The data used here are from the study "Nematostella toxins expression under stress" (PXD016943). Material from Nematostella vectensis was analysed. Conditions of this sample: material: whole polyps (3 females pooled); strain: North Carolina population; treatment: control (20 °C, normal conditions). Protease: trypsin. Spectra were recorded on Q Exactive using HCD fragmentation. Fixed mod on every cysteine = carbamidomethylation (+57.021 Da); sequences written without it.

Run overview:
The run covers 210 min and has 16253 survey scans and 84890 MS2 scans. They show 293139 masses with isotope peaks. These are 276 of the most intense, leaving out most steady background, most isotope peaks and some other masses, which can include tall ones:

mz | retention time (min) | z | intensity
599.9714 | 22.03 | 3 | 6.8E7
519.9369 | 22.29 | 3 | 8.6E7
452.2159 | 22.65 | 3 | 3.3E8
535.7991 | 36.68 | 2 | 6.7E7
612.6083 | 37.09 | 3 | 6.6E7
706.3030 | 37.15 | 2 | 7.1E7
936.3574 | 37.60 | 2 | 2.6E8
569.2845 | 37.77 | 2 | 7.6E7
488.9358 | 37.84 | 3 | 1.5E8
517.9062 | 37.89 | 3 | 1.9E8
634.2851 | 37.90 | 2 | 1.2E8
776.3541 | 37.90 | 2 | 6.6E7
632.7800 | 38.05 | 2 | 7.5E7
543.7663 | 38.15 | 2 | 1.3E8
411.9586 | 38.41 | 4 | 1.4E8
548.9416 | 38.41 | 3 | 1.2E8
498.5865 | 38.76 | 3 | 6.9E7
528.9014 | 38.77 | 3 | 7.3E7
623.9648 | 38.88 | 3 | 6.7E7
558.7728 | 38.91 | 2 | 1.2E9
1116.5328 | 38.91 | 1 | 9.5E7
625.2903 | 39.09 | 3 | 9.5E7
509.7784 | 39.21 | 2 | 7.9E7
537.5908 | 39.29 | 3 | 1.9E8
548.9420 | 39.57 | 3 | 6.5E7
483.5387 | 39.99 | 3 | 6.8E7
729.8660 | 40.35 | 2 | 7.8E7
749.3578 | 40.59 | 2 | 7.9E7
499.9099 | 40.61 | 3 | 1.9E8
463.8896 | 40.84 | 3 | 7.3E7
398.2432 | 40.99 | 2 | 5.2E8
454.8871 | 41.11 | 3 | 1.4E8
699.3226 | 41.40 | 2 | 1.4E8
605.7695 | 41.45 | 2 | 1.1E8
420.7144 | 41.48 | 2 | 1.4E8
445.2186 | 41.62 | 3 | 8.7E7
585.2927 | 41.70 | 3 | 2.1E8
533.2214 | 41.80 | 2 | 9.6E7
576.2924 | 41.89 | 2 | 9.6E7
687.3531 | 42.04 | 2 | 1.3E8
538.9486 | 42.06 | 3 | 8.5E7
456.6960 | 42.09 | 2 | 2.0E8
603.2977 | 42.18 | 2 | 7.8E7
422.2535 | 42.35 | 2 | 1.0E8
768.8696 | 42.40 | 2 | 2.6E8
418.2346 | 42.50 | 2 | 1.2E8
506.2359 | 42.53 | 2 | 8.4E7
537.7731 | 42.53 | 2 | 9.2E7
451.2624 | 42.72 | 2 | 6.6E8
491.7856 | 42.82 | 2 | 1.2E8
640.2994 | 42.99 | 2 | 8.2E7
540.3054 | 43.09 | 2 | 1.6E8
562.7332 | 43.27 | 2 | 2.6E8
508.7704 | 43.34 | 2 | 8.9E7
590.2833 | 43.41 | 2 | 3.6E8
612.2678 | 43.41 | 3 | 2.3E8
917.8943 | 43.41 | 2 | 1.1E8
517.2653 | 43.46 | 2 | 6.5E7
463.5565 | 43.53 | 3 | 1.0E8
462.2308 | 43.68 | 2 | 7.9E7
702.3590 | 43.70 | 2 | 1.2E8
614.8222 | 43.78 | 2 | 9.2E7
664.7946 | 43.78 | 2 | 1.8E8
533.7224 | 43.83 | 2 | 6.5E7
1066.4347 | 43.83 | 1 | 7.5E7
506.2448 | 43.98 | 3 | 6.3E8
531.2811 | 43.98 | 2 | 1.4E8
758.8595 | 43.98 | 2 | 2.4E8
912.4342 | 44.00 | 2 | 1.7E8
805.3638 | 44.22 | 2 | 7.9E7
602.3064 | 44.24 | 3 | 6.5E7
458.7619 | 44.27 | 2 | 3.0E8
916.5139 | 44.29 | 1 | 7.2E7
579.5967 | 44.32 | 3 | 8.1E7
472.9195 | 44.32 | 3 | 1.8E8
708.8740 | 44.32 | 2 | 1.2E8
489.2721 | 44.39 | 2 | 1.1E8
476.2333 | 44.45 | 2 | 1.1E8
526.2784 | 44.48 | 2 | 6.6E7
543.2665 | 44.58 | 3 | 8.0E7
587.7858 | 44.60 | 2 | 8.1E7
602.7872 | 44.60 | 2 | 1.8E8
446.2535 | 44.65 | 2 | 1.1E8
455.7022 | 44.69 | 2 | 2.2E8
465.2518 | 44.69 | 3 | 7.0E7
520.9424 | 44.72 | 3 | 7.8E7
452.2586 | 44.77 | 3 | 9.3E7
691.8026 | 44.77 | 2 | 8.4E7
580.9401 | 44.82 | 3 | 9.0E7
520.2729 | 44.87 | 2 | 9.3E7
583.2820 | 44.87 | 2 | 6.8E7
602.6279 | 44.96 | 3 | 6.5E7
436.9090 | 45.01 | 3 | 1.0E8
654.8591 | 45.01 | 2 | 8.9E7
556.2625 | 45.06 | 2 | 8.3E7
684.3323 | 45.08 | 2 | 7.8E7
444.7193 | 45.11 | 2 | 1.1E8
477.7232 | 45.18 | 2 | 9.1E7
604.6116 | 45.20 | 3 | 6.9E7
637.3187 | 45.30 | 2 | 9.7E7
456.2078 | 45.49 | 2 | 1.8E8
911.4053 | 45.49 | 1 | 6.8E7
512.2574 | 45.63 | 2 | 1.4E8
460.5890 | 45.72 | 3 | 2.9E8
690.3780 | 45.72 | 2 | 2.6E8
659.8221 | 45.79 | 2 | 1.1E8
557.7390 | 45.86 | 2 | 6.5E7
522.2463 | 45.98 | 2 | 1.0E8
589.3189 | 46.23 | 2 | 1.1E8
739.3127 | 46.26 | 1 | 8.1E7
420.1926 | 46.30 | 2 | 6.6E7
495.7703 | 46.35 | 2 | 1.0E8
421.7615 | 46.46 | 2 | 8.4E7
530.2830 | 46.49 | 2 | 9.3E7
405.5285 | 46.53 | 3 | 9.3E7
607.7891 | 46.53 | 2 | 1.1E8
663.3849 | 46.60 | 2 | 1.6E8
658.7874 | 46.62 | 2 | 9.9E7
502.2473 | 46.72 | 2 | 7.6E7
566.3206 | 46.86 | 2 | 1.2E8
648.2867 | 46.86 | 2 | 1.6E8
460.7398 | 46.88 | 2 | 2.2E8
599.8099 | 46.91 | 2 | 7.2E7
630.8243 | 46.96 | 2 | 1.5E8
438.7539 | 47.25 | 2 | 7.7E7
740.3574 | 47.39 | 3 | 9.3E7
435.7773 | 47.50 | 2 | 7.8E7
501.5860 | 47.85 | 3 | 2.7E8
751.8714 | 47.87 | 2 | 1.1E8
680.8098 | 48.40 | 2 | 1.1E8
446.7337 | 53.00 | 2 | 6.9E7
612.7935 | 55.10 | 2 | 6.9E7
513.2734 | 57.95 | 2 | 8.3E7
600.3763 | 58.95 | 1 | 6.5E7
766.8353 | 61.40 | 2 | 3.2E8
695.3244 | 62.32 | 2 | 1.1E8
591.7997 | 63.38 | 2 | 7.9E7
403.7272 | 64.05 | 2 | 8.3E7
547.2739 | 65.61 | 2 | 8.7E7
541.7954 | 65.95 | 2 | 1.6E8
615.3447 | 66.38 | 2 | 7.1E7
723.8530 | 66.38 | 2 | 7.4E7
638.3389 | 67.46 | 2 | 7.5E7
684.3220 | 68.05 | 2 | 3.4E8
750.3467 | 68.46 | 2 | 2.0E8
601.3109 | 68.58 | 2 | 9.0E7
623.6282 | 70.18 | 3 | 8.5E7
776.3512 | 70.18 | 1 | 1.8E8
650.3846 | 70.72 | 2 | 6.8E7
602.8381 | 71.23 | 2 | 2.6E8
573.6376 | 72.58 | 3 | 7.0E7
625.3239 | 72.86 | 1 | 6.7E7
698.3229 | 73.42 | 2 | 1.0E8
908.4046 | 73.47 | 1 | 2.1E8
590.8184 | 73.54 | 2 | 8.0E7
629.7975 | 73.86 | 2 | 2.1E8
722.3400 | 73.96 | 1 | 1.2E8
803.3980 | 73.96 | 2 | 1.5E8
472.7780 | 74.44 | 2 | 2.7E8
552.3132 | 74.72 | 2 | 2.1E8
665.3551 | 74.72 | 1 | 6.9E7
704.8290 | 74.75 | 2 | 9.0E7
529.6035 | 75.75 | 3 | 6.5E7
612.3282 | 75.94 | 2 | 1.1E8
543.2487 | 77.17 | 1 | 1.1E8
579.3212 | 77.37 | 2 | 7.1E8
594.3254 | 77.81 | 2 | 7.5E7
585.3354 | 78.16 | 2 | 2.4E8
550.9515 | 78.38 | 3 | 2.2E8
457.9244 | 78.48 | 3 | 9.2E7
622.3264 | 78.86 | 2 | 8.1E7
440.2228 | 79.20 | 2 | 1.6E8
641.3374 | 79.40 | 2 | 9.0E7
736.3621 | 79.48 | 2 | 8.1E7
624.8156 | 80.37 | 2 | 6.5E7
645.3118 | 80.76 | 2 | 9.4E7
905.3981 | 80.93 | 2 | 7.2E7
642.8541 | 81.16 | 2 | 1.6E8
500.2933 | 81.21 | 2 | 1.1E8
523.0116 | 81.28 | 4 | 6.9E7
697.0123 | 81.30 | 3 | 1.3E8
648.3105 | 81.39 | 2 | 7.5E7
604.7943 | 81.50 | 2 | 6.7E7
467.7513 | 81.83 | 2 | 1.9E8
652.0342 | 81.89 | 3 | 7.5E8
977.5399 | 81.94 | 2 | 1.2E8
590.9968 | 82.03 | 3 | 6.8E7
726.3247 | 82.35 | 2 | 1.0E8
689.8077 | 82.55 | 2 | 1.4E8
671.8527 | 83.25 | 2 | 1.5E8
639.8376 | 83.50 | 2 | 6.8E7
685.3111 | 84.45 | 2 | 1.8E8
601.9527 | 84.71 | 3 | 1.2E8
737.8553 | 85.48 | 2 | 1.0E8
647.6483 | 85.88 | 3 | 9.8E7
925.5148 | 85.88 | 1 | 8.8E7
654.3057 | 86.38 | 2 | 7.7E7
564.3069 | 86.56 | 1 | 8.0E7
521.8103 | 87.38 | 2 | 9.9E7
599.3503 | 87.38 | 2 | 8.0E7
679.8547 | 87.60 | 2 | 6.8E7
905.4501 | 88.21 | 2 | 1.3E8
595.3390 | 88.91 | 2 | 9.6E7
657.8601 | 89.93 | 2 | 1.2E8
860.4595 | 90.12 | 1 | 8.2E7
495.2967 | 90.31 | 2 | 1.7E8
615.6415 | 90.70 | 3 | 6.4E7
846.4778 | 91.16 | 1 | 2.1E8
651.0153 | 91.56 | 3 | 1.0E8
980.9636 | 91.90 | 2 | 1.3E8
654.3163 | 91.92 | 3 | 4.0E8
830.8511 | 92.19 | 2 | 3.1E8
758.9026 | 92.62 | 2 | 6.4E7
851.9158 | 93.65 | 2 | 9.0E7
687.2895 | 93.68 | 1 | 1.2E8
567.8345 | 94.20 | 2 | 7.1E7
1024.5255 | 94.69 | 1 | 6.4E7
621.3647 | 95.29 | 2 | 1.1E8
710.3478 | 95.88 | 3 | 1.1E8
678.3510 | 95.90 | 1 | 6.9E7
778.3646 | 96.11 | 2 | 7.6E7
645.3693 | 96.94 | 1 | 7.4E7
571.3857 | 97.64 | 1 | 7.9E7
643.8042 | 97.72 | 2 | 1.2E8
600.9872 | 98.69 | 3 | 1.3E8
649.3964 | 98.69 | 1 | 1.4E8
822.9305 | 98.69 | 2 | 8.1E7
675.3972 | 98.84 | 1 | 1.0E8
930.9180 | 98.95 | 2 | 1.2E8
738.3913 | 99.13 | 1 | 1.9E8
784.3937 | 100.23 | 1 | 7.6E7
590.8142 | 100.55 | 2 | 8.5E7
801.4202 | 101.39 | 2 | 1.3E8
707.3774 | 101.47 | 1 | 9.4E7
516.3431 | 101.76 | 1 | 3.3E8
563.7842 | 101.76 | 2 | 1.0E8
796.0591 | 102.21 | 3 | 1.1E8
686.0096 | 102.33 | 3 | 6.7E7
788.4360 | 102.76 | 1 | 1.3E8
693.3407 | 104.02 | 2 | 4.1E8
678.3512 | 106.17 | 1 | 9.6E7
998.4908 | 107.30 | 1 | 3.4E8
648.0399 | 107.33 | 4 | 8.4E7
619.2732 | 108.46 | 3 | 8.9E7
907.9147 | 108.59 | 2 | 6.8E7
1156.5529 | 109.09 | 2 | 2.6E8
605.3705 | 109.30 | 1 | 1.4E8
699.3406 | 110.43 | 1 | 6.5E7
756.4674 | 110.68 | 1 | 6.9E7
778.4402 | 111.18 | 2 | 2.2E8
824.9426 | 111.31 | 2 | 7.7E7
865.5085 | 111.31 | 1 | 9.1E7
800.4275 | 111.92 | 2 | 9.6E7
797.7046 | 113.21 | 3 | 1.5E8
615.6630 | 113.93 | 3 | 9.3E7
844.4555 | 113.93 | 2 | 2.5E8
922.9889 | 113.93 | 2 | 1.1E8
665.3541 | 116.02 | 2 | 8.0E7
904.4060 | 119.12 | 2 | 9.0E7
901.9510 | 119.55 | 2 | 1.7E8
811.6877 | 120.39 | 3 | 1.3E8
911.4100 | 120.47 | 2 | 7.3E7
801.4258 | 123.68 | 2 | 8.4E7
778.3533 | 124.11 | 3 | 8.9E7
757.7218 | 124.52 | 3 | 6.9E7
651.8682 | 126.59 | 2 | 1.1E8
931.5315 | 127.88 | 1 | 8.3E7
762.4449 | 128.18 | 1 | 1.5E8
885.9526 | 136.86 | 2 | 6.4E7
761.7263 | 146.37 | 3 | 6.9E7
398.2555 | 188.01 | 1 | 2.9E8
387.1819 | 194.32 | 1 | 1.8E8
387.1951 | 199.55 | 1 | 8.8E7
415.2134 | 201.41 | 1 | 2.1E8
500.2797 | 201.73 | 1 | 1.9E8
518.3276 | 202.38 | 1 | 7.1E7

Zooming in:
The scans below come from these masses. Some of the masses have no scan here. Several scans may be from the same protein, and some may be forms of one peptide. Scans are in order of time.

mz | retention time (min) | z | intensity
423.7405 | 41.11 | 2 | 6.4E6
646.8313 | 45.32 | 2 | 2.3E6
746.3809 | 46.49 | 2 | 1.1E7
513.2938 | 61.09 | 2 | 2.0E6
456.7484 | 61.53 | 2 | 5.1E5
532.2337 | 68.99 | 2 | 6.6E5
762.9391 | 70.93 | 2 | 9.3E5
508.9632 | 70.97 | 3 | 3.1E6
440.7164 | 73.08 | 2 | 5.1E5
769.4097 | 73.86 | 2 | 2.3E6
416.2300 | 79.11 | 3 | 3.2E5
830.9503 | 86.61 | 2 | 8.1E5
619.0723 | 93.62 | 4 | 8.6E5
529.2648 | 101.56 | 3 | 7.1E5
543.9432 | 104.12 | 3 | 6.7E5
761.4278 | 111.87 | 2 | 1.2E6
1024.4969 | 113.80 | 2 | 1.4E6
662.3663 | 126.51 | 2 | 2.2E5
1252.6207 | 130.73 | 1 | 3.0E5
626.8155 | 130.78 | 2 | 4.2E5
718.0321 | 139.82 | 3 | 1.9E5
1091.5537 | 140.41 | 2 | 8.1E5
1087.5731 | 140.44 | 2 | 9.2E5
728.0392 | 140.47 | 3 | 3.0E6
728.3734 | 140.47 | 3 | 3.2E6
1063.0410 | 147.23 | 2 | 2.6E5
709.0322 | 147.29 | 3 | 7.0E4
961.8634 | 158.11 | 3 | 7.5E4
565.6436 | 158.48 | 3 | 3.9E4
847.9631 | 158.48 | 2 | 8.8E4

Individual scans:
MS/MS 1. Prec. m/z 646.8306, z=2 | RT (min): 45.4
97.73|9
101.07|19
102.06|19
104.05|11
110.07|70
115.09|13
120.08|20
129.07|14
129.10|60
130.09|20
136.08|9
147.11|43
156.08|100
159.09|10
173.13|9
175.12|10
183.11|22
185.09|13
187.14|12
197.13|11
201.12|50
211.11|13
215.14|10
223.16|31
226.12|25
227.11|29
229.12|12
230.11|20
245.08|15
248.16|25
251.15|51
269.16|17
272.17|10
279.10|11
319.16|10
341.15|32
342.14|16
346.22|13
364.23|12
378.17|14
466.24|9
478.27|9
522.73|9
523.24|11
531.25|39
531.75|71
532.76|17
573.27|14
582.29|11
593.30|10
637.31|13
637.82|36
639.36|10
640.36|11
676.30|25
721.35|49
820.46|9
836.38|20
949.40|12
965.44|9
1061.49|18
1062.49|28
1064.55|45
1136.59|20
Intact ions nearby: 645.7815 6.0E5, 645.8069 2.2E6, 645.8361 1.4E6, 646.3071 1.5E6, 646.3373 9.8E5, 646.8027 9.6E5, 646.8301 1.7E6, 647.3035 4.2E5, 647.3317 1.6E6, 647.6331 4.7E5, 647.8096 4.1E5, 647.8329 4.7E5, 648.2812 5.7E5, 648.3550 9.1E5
First choice: EVDEVKDVMTK (very high)
Protein: Vesicle-associated membrane protein 7 (NEMVEDRAFT_v1g183227, A7RXX6)
Ions assigned:
a1	102.06
imm. M	104.05
y1-18	129.10
y1-17	130.09
y1	147.11
a2	201.12
b2-18	211.11
b2	229.12
y2	248.16
y4	478.27
b9^2+	523.24
y9^2+	532.76
y5	593.30
prec-18^2+	637.82
y7	820.46
y9	1064.55

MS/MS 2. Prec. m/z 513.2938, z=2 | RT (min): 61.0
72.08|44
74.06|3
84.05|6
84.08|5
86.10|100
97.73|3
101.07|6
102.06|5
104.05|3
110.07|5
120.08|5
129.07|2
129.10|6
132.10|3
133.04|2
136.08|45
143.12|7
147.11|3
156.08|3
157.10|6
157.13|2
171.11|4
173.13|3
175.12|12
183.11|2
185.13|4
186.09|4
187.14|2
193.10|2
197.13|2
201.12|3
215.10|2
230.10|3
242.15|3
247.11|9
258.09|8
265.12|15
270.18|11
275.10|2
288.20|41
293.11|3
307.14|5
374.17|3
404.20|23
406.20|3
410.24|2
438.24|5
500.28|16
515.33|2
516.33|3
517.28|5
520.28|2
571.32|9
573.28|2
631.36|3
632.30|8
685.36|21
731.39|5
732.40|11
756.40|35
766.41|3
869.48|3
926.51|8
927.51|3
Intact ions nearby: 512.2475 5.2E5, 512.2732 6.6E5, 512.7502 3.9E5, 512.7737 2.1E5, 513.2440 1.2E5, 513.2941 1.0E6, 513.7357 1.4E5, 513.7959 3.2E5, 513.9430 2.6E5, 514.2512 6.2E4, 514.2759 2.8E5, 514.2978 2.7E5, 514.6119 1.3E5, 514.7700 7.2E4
First choice: VGIANAPDIR (very high)
Protein: Deoxynucleoside triphosphate triphosphohydrolase SAMHD1 (NEMVEDRAFT_v1g246030, A7SLH5)
Ions assigned:
imm. V	72.08
imm. L/I	86.10
a2	129.10
int(GI-28)	143.12
b2	157.10
int(IA-28)	157.13
int(GI)	171.11
y1	175.12
int(IA)	185.13
int(AN)	186.09
int(GIA)	242.15
b3	270.18
y2	288.20
b5-17	438.24
y4	500.28
y5	571.32
y6	685.36
y7	756.40
y8	869.48
y9	926.51

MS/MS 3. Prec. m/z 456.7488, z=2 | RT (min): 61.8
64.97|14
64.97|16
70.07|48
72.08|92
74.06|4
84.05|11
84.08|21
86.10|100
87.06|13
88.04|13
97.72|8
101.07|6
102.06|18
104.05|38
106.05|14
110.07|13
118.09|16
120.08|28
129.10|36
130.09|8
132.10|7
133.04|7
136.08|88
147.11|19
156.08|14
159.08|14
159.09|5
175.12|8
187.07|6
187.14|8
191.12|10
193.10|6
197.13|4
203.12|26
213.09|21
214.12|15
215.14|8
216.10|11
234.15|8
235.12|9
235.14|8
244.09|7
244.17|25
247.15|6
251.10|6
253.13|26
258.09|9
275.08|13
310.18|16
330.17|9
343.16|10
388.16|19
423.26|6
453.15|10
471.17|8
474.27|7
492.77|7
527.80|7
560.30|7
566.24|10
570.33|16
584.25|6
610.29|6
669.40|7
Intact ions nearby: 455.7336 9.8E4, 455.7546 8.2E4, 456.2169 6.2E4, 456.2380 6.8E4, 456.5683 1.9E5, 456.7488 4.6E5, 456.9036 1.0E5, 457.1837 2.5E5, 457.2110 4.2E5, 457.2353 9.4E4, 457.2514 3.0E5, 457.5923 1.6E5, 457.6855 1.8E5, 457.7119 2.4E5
First choice: NEVFIYK (high)
Protein: NECAP PHear domain-containing protein (NEMVEDRAFT_v1g171064, A7SIZ0)
Ions assigned:
imm. V	72.08
imm. E-18	84.05
imm. K-17	84.08
imm. L/I	86.10
a1	87.06
imm. E	102.06
imm. F	120.08
y1-18	129.10
y1-17	130.09
imm. Y	136.08
y1	147.11
a2	216.10
b2	244.09
y2	310.18
b3	343.16
y3	423.26
y4	570.33
y5	669.40

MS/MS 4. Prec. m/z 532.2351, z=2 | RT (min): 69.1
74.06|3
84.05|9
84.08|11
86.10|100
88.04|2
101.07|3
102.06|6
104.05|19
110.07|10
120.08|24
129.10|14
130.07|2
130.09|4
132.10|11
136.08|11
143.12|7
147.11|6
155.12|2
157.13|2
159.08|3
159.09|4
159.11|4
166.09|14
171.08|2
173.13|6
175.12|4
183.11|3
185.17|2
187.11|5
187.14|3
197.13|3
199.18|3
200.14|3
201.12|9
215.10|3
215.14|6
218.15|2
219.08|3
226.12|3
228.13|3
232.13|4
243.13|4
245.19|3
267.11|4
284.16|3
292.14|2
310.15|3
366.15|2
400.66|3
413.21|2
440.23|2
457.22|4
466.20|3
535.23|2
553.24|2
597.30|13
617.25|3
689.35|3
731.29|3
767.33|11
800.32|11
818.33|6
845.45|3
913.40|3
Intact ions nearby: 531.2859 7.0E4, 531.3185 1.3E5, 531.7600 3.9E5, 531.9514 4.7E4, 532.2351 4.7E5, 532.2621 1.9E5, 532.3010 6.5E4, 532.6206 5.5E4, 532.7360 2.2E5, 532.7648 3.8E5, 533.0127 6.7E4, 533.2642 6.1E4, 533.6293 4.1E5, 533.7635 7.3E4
First choice: HEQASVDMF (moderate)
Protein: Deoxynucleoside triphosphate triphosphohydrolase SAMHD1 (NEMVEDRAFT_v1g246030, A7SLH5), if the peptide is right
Ions assigned:
imm. E-18	84.05
imm. D	88.04
imm. Q	101.07
imm. E	102.06
imm. M	104.05
imm. H	110.07
imm. F	120.08
y1	166.09
b2	267.11
b4	466.20
b5-18	535.23
b5	553.24
b7	767.33

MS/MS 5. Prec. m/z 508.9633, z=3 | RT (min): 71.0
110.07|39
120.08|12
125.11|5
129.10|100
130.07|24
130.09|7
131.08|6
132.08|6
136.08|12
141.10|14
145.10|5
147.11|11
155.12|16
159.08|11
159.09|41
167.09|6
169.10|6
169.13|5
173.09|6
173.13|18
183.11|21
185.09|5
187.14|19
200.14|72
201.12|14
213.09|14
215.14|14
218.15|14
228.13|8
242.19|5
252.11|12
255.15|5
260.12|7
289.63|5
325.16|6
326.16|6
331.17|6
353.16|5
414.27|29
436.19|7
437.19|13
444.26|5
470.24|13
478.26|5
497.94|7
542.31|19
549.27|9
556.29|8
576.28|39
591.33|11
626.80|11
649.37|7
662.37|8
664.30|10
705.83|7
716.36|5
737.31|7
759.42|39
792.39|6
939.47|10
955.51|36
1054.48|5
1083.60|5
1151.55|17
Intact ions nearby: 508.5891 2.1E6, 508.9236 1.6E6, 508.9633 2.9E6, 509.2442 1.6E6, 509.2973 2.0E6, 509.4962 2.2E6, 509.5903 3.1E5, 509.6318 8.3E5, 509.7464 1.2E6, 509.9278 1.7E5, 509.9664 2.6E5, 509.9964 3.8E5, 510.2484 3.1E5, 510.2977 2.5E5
First choice: NITIKPDESLPVAK (high)
Protein: Asparagine--tRNA ligase, cytoplasmic (NEMVEDRAFT_v1g184858, A7S2H8)
Ions assigned:
y1-18	129.10
y1-17	130.09
y1	147.11
a2	200.14
y2-17	201.12
y2	218.15
b2	228.13
y4	414.27
y9^2+	478.26
y10^2+	542.31
y9	955.51
y10	1083.60

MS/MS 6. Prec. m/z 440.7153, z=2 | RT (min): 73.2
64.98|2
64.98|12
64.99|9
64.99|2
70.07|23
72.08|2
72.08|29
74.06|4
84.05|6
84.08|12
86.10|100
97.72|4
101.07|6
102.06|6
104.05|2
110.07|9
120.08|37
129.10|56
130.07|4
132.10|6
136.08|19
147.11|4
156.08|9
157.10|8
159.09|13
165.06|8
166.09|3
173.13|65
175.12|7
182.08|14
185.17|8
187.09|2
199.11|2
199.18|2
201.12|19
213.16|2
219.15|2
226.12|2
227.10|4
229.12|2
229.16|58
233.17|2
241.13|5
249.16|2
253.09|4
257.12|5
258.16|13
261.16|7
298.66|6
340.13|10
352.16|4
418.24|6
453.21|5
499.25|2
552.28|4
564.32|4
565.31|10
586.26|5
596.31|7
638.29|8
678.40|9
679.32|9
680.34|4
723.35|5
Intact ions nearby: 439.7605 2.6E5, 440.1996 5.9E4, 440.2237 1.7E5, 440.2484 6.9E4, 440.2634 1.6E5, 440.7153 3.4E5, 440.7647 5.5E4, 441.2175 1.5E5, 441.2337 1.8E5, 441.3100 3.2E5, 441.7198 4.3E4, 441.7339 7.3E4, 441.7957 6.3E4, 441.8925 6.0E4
First choice: LSDHVFY (low)
Protein: Deoxynucleoside triphosphate triphosphohydrolase SAMHD1 (NEMVEDRAFT_v1g246030, A7SLH5), if the peptide is right
Ions assigned:
imm. V	72.08
imm. L/I	86.10
imm. H	110.07
imm. F	120.08
imm. Y	136.08
a2	173.13
y1	182.08
b2	201.12
int(DH)	253.09
int(SDH)	340.13
int(DHV)	352.16
b4	453.21
b5	552.28

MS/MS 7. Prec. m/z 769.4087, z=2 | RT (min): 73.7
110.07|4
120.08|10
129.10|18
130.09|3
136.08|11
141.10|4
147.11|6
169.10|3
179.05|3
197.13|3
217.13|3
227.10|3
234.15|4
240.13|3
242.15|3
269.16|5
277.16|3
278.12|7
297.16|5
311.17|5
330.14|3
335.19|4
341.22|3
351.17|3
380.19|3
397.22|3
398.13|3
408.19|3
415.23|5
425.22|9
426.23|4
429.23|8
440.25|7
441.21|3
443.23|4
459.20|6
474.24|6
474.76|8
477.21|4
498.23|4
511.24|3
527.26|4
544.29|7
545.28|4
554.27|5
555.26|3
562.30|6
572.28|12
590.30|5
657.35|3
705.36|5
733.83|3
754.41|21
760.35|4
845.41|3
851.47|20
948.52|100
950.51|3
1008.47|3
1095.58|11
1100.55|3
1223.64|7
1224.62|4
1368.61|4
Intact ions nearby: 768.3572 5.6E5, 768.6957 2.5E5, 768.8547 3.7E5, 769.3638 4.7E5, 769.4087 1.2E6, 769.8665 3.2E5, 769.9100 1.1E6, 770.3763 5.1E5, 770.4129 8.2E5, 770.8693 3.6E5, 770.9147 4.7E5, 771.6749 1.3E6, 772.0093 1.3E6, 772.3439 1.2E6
First choice: GGSIGAFPPPPGSTAPK (high)
Protein: NECAP PHear domain-containing protein (NEMVEDRAFT_v1g171064, A7SIZ0)
Ions assigned:
imm. F	120.08
y1-18	129.10
y1-17	130.09
int(AP-28)	141.10
y1	147.11
int(AP)	169.10
int(IGA)	242.15
b4-18	297.16
a6	415.23
b6-18	425.22
y9^2+	426.23
b6	443.23
y10^2+	474.76
a7	562.30
b7-18	572.28
b7	590.30
y7	657.35
y8	754.41
y9	851.47
y10	948.52
y11	1095.58
y13	1223.64

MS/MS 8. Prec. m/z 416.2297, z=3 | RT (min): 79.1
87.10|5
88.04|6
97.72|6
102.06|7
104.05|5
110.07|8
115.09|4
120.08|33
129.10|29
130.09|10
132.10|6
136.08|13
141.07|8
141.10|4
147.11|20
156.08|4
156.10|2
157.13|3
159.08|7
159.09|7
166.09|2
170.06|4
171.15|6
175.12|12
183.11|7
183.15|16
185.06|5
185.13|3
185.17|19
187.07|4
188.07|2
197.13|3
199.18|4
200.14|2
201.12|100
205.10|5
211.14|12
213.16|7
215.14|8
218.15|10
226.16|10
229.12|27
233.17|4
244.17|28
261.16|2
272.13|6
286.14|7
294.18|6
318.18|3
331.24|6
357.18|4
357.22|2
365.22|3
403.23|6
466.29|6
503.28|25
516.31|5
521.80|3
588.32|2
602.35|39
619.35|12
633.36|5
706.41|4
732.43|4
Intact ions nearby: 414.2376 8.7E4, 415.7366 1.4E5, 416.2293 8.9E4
First choice: ADEPKLDLAFK (very high)
Protein: NECAP PHear domain-containing protein (NEMVEDRAFT_v1g171064, A7SIZ0)
Ions assigned:
imm. D	88.04
imm. E	102.06
imm. F	120.08
y1-18	129.10
y1-17	130.09
y1	147.11
a2	159.08
y3^2+	183.11
b2	187.07
y2	294.18
y3	365.22
y8^2+	466.29
y9-18^2+	521.80
y10^2+	588.32
y6	706.41

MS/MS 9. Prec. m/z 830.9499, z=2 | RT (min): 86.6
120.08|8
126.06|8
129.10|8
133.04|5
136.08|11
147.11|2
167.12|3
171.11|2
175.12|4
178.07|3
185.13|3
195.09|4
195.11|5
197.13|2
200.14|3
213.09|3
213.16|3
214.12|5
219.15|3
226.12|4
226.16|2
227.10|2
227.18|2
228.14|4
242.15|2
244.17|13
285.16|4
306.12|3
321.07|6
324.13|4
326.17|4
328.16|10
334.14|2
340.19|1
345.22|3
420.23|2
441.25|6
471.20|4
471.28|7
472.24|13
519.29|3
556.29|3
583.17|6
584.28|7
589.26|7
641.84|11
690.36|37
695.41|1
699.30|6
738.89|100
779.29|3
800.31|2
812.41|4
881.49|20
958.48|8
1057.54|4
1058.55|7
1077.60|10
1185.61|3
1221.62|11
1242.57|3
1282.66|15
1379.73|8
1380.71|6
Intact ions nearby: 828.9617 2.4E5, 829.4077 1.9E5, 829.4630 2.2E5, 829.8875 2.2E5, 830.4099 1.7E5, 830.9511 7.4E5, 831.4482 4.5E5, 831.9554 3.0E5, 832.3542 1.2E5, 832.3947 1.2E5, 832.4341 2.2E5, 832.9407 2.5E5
First choice: LAPPPGAVGGGMSPLSPR (high)
Protein: NECAP PHear domain-containing protein (NEMVEDRAFT_v1g171064, A7SIZ0)
Ions assigned:
b2-18	167.12
int(AV)	171.11
y1	175.12
b2	185.13
int(PP)	195.11
int(VGG)	214.12
int(PGA)	226.12
int(GAV)	228.14
int(GAVG)	285.16
int(PPPGA)	420.23
int(PPPGAV)	519.29
y14^2+	641.84
y15^2+	690.36
y16^2+	738.89
y10	958.48
y11	1057.54
y13	1185.61
y14	1282.66
y15	1379.73

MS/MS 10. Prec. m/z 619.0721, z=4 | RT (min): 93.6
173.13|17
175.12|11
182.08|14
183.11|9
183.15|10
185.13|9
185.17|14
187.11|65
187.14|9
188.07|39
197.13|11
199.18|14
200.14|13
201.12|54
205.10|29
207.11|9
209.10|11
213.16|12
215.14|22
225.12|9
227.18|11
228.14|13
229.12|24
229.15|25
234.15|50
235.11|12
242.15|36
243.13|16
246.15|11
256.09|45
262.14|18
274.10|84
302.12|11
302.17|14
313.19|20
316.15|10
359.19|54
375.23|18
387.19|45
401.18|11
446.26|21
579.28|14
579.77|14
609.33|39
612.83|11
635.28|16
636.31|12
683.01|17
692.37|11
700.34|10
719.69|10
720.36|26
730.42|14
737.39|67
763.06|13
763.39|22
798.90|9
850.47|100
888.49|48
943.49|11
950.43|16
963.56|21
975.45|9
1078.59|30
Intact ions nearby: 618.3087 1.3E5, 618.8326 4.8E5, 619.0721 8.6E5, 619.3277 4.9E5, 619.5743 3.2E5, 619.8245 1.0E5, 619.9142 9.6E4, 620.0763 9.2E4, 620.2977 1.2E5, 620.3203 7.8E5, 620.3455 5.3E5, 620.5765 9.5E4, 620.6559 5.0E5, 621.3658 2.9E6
First choice: SVLQALQHAEGDAHQPVIMVDSK (high)
Protein: Asparagine--tRNA ligase, cytoplasmic (NEMVEDRAFT_v1g184858, A7S2H8)
Ions assigned:
b2	187.11
y2	234.15
y5	579.28
y11^2+	612.83
y6	692.37
b14-18^2+	720.36
y21^3+	763.06
y21^3+ M+1	763.39
y8	888.49

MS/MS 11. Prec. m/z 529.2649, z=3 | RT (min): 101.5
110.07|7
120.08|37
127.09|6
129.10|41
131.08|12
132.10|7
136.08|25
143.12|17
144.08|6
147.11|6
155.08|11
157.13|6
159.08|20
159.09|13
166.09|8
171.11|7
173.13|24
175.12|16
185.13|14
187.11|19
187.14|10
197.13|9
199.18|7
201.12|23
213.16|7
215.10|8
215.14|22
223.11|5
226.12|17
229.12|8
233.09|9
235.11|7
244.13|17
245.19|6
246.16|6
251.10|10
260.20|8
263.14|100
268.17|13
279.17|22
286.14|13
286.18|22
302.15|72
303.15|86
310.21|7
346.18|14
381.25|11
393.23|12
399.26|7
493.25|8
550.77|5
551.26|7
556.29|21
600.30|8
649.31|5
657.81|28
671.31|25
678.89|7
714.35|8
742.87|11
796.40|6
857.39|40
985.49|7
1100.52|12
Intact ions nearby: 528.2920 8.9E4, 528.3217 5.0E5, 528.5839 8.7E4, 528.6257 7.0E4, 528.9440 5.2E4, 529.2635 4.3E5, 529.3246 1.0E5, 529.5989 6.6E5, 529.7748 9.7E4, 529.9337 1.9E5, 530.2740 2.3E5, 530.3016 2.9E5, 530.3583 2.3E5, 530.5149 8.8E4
First choice: TGIDVDKWDYFAR (very high)
Protein: Deoxynucleoside triphosphate triphosphohydrolase SAMHD1 (NEMVEDRAFT_v1g246030, A7SLH5)
Ions assigned:
imm. F	120.08
a2	131.08
imm. Y	136.08
b2	159.08
imm. W	159.09
y1	175.12
y2	246.16
int(GID)	286.14
y3	393.23
y7^2+	493.25
y8^2+	550.77
y8^2+ M+1	551.26
y4	556.29
y9^2+	600.30
y10^2+	657.81
y5	671.31
y11^2+	714.35
y12^2+	742.87
y6	857.39
y7	985.49
y8	1100.52

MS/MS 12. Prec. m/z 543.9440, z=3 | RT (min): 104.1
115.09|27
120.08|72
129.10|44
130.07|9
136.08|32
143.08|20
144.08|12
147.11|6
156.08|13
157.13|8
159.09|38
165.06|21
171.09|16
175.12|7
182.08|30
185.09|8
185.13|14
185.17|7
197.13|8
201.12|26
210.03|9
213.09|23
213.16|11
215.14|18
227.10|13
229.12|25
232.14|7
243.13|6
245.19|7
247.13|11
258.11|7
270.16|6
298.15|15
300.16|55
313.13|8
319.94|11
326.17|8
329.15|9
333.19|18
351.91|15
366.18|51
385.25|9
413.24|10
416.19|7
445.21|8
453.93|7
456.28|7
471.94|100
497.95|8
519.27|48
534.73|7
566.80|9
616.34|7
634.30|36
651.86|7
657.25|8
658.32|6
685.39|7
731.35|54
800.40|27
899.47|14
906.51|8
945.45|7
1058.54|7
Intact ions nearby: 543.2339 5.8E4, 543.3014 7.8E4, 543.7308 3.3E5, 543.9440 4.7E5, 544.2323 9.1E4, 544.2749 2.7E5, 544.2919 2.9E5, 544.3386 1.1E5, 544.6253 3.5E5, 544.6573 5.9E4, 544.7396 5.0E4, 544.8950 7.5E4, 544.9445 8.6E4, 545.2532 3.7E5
First choice: AADWKLDVPDWTGR (very high)
Protein: NECAP PHear domain-containing protein (NEMVEDRAFT_v1g171064, A7SIZ0)
Ions assigned:
a2	115.09
b2	143.08
imm. W	159.09
y1	175.12
y2	232.14
b3	258.11
y3	333.19
y6^2+	366.18
int(KLDV)	456.28
y4	519.27
y5	634.30
y6	731.35
b7	800.40
b8	899.47
y8	945.45
y9	1058.54

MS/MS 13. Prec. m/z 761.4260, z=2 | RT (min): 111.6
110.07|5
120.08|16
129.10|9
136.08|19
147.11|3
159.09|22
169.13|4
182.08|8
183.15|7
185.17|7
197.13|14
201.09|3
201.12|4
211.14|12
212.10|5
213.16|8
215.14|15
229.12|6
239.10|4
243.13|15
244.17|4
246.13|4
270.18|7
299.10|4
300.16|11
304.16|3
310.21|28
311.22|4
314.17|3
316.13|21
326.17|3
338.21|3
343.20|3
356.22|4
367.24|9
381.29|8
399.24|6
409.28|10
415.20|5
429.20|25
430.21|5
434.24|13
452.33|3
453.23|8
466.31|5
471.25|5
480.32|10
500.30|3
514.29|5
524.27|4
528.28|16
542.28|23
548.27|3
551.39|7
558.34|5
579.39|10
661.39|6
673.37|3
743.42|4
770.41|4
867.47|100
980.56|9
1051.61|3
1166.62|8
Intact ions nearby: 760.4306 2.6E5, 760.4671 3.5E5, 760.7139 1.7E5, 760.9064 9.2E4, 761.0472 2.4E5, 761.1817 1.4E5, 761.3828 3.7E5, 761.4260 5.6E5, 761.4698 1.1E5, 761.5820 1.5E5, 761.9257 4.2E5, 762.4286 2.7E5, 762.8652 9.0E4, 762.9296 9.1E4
First choice: EIIDAIPPDVLGGGR (very high)
Protein: Deoxynucleoside triphosphate triphosphohydrolase SAMHD1 (NEMVEDRAFT_v1g246030, A7SLH5)
Ions assigned:
a2	215.14
b2	243.13
int(VLG)	270.18
int(IDA)	300.16
b3-18	338.21
b3	356.22
y9^2+	434.24
b4-18	453.23
b4	471.25
a5	514.29
b5-18	524.27
b5	542.28
y6	558.34
y7	673.37
y8	770.41
y9	867.47
y10	980.56
y12	1166.62

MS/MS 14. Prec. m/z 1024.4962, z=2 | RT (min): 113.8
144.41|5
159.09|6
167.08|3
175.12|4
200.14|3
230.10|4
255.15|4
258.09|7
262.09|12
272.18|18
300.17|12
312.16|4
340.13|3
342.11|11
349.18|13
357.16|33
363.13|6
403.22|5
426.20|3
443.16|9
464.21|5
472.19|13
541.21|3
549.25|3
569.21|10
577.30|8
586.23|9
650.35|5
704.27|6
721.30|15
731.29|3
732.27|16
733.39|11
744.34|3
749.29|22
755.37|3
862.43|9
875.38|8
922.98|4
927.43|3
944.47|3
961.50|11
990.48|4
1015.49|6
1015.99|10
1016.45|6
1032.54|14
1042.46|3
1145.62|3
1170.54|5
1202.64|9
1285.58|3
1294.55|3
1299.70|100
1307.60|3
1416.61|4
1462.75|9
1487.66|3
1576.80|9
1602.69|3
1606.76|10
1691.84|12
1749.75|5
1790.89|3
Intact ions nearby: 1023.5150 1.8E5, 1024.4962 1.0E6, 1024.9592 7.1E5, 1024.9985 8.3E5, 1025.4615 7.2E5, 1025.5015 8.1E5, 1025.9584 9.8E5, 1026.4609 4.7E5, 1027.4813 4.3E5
First choice: CPVDNYPGLAVEGVLDSSR (very high)
Protein: NECAP PHear domain-containing protein (NEMVEDRAFT_v1g171064, A7SIZ0)
Ions assigned:
y1	175.12
a2	230.10
b2	258.09
int(PVD)	312.16
y3	349.18
b3	357.16
int(PVDN)	426.20
y4	464.21
b4	472.19
b5-17	569.21
y5	577.30
b5	586.23
y13^2+	650.35
a6	721.30
b6-18	731.29
b6-17	732.27
y7	733.39
b6	749.29
y8	862.43
y18^2+	944.47
y9	961.50
prec-18^2+	1015.49
prec-17^2+	1015.99
b9	1016.45
y10	1032.54
y11	1145.62
y12	1202.64
y13	1299.70
y14	1462.75
y15	1576.80
y16	1691.84
y17	1790.89

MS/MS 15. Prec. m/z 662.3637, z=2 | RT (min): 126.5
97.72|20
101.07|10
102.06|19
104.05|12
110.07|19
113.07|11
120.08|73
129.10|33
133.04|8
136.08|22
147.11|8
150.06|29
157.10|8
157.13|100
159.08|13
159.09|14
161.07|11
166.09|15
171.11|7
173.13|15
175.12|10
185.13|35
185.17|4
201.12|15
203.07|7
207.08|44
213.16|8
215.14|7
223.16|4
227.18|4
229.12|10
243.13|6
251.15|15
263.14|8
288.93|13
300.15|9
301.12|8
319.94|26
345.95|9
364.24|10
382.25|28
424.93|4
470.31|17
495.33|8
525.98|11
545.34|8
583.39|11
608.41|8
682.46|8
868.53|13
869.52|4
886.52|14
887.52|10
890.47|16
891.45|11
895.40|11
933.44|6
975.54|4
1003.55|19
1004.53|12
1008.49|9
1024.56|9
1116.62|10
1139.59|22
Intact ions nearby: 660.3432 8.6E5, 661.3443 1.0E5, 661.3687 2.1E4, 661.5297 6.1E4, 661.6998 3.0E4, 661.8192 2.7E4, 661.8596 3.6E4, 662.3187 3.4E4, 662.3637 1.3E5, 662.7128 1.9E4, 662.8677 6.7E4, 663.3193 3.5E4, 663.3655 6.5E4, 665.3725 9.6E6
First choice: AIDSDDVIIHLI (moderate)
Protein: Deoxynucleoside triphosphate triphosphohydrolase SAMHD1 (NEMVEDRAFT_v1g246030, A7SLH5), if the peptide is right
Ions assigned:
imm. H	110.07
a2	157.13
b2	185.13
y2-18	227.18
b3	300.15
y3-18	364.24
y3	382.25
y4	495.33
y5	608.41
y9	1024.56
y10	1139.59

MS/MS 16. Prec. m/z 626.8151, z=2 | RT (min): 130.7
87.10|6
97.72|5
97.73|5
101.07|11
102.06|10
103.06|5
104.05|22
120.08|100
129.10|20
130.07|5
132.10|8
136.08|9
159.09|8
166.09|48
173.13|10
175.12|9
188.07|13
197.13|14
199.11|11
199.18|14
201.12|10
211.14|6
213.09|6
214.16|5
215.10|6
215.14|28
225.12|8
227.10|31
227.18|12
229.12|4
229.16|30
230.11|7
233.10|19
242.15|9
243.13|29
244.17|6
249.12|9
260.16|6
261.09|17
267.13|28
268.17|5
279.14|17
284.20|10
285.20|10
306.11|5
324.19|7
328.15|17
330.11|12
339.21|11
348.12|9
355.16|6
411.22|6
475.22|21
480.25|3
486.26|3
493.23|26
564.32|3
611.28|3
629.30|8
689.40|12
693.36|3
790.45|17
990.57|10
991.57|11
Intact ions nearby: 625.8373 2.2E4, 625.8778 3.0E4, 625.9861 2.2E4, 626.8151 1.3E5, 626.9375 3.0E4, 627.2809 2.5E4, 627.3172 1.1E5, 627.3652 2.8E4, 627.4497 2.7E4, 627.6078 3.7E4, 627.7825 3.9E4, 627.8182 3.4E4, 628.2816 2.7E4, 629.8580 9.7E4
First choice: ELVSSMLPETF (high)
Protein: Deoxynucleoside triphosphate triphosphohydrolase SAMHD1 (NEMVEDRAFT_v1g246030, A7SLH5)
Ions assigned:
a1	102.06
imm. M	104.05
imm. F	120.08
y1	166.09
int(PE-28)	199.11
int(LP)	211.14
a2	215.14
b2-18	225.12
int(PE)	227.10
b2	243.13
y2-18	249.12
y2	267.13
int(SSM)	306.11
b3-18	324.19
int(PET)	328.15
b4-18	411.22
y4-18	475.22
y4	493.23
b6-18	629.30

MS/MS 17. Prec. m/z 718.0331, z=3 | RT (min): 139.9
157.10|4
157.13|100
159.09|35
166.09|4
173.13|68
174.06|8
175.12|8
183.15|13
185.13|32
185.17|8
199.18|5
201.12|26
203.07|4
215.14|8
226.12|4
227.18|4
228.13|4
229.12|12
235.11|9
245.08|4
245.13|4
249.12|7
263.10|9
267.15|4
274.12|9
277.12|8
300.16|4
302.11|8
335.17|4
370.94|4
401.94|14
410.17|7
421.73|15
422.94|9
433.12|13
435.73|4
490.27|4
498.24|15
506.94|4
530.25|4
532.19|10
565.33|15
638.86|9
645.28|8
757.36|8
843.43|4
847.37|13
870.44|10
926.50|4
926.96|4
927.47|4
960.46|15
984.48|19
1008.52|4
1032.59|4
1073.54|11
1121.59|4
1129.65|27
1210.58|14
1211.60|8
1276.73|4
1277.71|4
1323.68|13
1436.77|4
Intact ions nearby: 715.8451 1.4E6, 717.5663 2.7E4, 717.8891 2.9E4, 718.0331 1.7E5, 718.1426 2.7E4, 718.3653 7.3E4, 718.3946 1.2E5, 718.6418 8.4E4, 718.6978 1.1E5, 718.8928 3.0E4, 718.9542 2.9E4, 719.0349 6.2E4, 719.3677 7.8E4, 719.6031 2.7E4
First choice: AIDSDDVIIHLISFDYGMK (very high)
Protein: Deoxynucleoside triphosphate triphosphohydrolase SAMHD1 (NEMVEDRAFT_v1g246030, A7SLH5)
Ions assigned:
a2	157.13
b2	185.13
b3	300.16
y3	335.17
int(DSDD)	433.12
y4	498.24
y7	847.37
y16^2+	926.96
y8	960.46
y17^2+	984.48
y9	1073.54
y11	1323.68
y12	1436.77

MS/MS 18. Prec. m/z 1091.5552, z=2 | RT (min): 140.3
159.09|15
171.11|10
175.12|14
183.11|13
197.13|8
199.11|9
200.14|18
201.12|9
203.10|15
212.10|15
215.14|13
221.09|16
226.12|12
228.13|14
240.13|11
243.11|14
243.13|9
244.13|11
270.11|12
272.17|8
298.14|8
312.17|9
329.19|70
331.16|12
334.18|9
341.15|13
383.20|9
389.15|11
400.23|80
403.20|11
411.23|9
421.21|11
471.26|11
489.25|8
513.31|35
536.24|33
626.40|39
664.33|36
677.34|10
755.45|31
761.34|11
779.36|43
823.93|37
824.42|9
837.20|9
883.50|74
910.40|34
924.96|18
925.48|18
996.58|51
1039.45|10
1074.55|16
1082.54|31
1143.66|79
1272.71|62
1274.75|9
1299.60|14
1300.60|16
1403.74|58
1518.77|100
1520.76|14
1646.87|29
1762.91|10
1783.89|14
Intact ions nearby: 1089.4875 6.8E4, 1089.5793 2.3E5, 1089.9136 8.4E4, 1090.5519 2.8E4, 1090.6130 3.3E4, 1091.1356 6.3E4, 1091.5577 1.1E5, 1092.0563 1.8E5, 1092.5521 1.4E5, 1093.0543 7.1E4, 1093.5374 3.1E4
First choice: YGLSDKDMEFIQELIAGPR (very high)
Protein: Deoxynucleoside triphosphate triphosphohydrolase SAMHD1 (NEMVEDRAFT_v1g246030, A7SLH5)
Ions assigned:
int(GL)	171.11
y1	175.12
int(LS-18)	183.11
int(LS)	201.12
int(EL-28)	215.14
b2	221.09
int(AGP)	226.12
int(EL)	243.13
int(DK)	244.13
y2	272.17
y3-17	312.17
y3	329.19
int(SDK)	331.16
b3	334.18
y4-17	383.20
y4	400.23
b4-18	403.20
b4	421.21
y5	513.31
b5	536.24
y6	626.40
b6	664.33
y7	755.45
b7	779.36
y14^2+	823.93
y8	883.50
b8	910.40
y16^2+	924.96
y9	996.58
b9	1039.45
prec-18^2+	1082.54
y10	1143.66
y11	1272.71
b11	1299.60
b11 M+1	1300.60
y12	1403.74
y13	1518.77
y14	1646.87

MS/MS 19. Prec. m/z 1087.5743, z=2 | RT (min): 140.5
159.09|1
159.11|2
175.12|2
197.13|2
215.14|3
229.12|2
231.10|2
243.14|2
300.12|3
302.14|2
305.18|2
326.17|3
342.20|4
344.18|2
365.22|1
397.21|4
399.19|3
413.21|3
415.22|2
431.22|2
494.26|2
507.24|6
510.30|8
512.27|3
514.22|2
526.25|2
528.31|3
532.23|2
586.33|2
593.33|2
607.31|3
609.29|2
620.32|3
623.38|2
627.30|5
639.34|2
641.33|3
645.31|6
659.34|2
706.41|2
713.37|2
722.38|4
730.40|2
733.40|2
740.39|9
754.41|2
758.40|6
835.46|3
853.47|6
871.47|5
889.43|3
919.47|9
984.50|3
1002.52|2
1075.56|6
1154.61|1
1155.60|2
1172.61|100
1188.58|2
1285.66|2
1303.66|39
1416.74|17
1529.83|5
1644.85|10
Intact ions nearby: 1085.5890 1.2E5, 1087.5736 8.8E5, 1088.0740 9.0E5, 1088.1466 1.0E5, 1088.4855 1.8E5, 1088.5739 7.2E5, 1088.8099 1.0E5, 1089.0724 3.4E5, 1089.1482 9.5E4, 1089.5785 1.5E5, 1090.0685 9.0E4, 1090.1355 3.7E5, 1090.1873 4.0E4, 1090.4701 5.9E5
First choice: LTESVDLLMPGVGEIIGGSMR (very high)
Protein: Asparagine--tRNA ligase, cytoplasmic (NEMVEDRAFT_v1g184858, A7S2H8)
Ions assigned:
y1	175.12
b2-18	197.13
b2	215.14
int(DL)	229.12
int(TE)	231.10
int(EI)	243.14
int(SVD)	302.14
b3-18	326.17
int(DLL)	342.20
b3	344.18
b4-18	413.21
int(SVDL)	415.22
b4	431.22
y5	507.24
b5-18	512.27
y6	620.32
b6-18	627.30
b6	645.31
a7	730.40
y7	733.40
b7-18	740.39
b7	758.40
b8-18	853.47
b8	871.47
y9	919.47
b9	1002.52
y11	1075.56
y12-18	1154.61
y12-17	1155.60
y12	1172.61
y13	1303.66
y14	1416.74
y15	1529.83
y16	1644.85

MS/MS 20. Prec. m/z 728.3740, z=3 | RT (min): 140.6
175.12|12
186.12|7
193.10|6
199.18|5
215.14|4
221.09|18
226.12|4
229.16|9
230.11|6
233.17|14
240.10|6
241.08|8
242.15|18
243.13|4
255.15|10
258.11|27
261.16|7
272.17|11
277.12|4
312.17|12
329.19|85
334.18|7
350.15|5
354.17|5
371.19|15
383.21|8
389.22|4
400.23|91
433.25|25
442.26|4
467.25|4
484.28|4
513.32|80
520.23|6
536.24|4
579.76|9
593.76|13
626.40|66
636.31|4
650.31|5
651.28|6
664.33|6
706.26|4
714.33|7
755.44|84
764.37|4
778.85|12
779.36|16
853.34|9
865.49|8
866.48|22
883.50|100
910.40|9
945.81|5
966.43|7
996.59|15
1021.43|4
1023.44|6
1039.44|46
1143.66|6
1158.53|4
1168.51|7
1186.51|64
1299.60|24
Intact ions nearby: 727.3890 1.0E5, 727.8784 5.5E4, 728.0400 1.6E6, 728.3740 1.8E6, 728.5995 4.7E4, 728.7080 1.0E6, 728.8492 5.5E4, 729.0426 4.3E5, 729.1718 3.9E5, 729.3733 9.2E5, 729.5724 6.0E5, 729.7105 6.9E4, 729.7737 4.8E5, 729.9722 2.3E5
First choice: YGLSDKDMEFIQELIAGPR selected as M+1 (very high)
Protein: Deoxynucleoside triphosphate triphosphohydrolase SAMHD1 (NEMVEDRAFT_v1g246030, A7SLH5)
Ions assigned:
y1	175.12
a2	193.10
int(EL-28)	215.14
b2	221.09
int(AGP)	226.12
int(QE-28)	230.11
int(FI-28)	233.17
int(QE-18)	240.10
int(IQ)	242.15
int(EL)	243.13
y2-17	255.15
int(QE)	258.11
int(FI)	261.16
y2	272.17
int(EF)	277.12
y3-17	312.17
y3	329.19
b3	334.18
int(IQE)	371.19
y4-17	383.21
int(FIQ)	389.22
y4	400.23
y8-18^2+	433.25
y8^2+	442.26
int(IQEL)	484.28
y5	513.32
b9^2+	520.23
b5	536.24
b10^2+	593.76
y6	626.40
b11^2+	650.31
b6	664.33
b12^2+	714.33
y7	755.44
b13^2+	778.85
b7	779.36
y8-18	865.49
y8-17	866.48
y8	883.50
b8	910.40
y9	996.59
b9-18	1021.43
b9	1039.44
y10	1143.66
a10	1158.53
b10-18	1168.51
b10	1186.51
b11	1299.60

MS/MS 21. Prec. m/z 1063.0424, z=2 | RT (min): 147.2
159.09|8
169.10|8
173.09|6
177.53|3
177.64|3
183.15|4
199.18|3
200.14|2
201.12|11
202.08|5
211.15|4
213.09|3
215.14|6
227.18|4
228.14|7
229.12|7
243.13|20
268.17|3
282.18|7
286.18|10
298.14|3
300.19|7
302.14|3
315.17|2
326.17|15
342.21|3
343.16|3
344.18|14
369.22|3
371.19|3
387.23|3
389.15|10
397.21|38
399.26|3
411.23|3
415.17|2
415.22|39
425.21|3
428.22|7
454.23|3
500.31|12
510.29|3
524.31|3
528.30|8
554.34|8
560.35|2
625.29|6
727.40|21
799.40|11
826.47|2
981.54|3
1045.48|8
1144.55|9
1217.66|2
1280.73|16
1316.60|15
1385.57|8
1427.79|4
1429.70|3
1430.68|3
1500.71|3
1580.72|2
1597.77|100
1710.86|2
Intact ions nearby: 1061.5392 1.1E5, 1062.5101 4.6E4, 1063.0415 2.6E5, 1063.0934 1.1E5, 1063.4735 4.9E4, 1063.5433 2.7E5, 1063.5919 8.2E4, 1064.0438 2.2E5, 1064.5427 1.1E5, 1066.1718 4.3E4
First choice: LETAIPALGDVFCIAESYR (very high)
Protein: Asparagine--tRNA ligase, cytoplasmic (NEMVEDRAFT_v1g184858, A7S2H8)
Ions assigned:
int(PA)	169.10
int(TA)	173.09
int(IP-28)	183.15
int(IP)	211.15
a2	215.14
b2	243.13
int(TAI-18)	268.17
int(AIP)	282.18
int(TAI)	286.18
int(ETA)	302.14
b3-18	326.17
b3	344.18
a4	387.23
b4-18	397.21
b4	415.22
y3	425.21
int(PALGD)	454.23
a5	500.31
b5-18	510.29
b5	528.30
y5	625.29
y14^2+	799.40
b10	981.54
y8	1045.48
y9	1144.55
y11	1316.60
y12	1429.70
y13	1500.71
y14-17	1580.72
y14	1597.77
y15	1710.86

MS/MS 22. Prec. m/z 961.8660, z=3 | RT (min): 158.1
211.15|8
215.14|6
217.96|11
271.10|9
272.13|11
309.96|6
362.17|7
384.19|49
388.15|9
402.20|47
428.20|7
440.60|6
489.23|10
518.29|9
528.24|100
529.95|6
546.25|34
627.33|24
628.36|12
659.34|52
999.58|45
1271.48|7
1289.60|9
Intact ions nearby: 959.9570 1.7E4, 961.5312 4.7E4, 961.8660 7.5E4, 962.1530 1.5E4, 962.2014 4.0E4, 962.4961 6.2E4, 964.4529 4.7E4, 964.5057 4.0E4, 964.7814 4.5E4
First choice: not identified

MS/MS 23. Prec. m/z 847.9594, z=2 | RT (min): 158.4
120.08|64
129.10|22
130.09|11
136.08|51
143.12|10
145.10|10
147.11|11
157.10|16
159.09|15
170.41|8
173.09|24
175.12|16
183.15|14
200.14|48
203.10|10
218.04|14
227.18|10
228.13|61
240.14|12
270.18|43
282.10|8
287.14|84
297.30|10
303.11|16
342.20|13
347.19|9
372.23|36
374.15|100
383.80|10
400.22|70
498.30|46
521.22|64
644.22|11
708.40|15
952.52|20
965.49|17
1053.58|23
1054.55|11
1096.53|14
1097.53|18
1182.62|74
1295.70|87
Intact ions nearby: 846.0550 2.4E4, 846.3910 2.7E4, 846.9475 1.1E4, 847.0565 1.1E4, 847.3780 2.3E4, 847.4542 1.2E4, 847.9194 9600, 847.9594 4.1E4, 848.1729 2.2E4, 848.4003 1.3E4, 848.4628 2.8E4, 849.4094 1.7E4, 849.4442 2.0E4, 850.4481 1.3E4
First choice: TANIIETMITEAFLK (very high)
Protein: Deoxynucleoside triphosphate triphosphohydrolase SAMHD1 (NEMVEDRAFT_v1g246030, A7SLH5)
Ions assigned:
imm. F	120.08
y1-18	129.10
y1-17	130.09
a2	145.10
y1	147.11
b2	173.09
int(NI-28)	200.14
int(II)	227.18
int(NI)	228.13
b3	287.14
a4	372.23
b4	400.22
y6	708.40
y8	952.52
y9	1053.58
y10	1182.62
y11	1295.70

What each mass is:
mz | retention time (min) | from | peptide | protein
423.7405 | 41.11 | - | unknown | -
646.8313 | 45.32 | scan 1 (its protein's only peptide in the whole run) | EVDEVKDVMTK | Vesicle-associated membrane protein 7 (A7RXX6) (rests on one peptide)
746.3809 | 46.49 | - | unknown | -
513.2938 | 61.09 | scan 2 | VGIANAPDIR | Deoxynucleoside triphosphate triphosphohydrolase SAMHD1 (A7SLH5)
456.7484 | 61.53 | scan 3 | NEVFIYK | NECAP PHear domain-containing protein (A7SIZ0)
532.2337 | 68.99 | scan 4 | HEQASVDMF (uncertain) | Deoxynucleoside triphosphate triphosphohydrolase SAMHD1 (A7SLH5), if the peptide is right
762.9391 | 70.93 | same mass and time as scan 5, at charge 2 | NITIKPDESLPVAK | Asparagine--tRNA ligase, cytoplasmic (A7S2H8)
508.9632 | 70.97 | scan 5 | NITIKPDESLPVAK | Asparagine--tRNA ligase, cytoplasmic (A7S2H8)
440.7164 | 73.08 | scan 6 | LSDHVFY (only a guess) | Deoxynucleoside triphosphate triphosphohydrolase SAMHD1 (A7SLH5), if the peptide is right
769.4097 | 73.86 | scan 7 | GGSIGAFPPPPGSTAPK | NECAP PHear domain-containing protein (A7SIZ0)
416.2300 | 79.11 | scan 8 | ADEPKLDLAFK | NECAP PHear domain-containing protein (A7SIZ0)
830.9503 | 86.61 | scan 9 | LAPPPGAVGGGMSPLSPR | NECAP PHear domain-containing protein (A7SIZ0)
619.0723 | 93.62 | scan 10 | SVLQALQHAEGDAHQPVIMVDSK | Asparagine--tRNA ligase, cytoplasmic (A7S2H8)
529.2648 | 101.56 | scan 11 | TGIDVDKWDYFAR | Deoxynucleoside triphosphate triphosphohydrolase SAMHD1 (A7SLH5)
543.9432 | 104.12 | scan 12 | AADWKLDVPDWTGR | NECAP PHear domain-containing protein (A7SIZ0)
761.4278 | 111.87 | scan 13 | EIIDAIPPDVLGGGR | Deoxynucleoside triphosphate triphosphohydrolase SAMHD1 (A7SLH5)
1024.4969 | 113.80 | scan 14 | CPVDNYPGLAVEGVLDSSR | NECAP PHear domain-containing protein (A7SIZ0)
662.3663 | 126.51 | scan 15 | AIDSDDVIIHLI (uncertain) | Deoxynucleoside triphosphate triphosphohydrolase SAMHD1 (A7SLH5), if the peptide is right
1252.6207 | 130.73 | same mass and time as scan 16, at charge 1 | ELVSSMLPETF | Deoxynucleoside triphosphate triphosphohydrolase SAMHD1 (A7SLH5)
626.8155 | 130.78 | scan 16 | ELVSSMLPETF | Deoxynucleoside triphosphate triphosphohydrolase SAMHD1 (A7SLH5)
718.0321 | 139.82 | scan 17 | AIDSDDVIIHLISFDYGMK | Deoxynucleoside triphosphate triphosphohydrolase SAMHD1 (A7SLH5)
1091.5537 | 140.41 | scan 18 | YGLSDKDMEFIQELIAGPR | Deoxynucleoside triphosphate triphosphohydrolase SAMHD1 (A7SLH5)
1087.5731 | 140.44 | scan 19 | LTESVDLLMPGVGEIIGGSMR | Asparagine--tRNA ligase, cytoplasmic (A7S2H8)
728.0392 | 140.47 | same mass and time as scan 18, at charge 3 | YGLSDKDMEFIQELIAGPR | Deoxynucleoside triphosphate triphosphohydrolase SAMHD1 (A7SLH5)
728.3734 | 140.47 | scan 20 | YGLSDKDMEFIQELIAGPR selected as M+1 | Deoxynucleoside triphosphate triphosphohydrolase SAMHD1 (A7SLH5)
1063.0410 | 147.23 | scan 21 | LETAIPALGDVFCIAESYR | Asparagine--tRNA ligase, cytoplasmic (A7S2H8)
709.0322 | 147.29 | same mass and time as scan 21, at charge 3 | LETAIPALGDVFCIAESYR | Asparagine--tRNA ligase, cytoplasmic (A7S2H8)
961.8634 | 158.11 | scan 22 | unknown | -
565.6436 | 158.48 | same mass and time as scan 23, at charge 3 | TANIIETMITEAFLK | Deoxynucleoside triphosphate triphosphohydrolase SAMHD1 (A7SLH5)
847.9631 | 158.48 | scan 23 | TANIIETMITEAFLK | Deoxynucleoside triphosphate triphosphohydrolase SAMHD1 (A7SLH5)

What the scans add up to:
- Scans 2, 11, 13, 16, 17, 18, 20 and 23: 7 peptides of Deoxynucleoside triphosphate triphosphohydrolase SAMHD1 (NEMVEDRAFT_v1g246030, A7SLH5). These scans cover residues 10-19, 263-281, 313-325, 385-399, 484-517 and 542-552 of its 619 residues. Scans 4, 6 and 15 may belong here too.
- Scans 3, 7, 8, 9, 12 and 14: 6 peptides of NECAP PHear domain-containing protein (NEMVEDRAFT_v1g171064, A7SIZ0). These scans cover residues 14-20, 32-45, 71-89, 144-154 and 176-210 of its 270 residues.
- Scans 5, 10, 19 and 21: 4 peptides of Asparagine--tRNA ligase, cytoplasmic (NEMVEDRAFT_v1g184858, A7S2H8). These scans cover residues 45-67, 118-131, 322-340 and 474-494 of its 564 residues.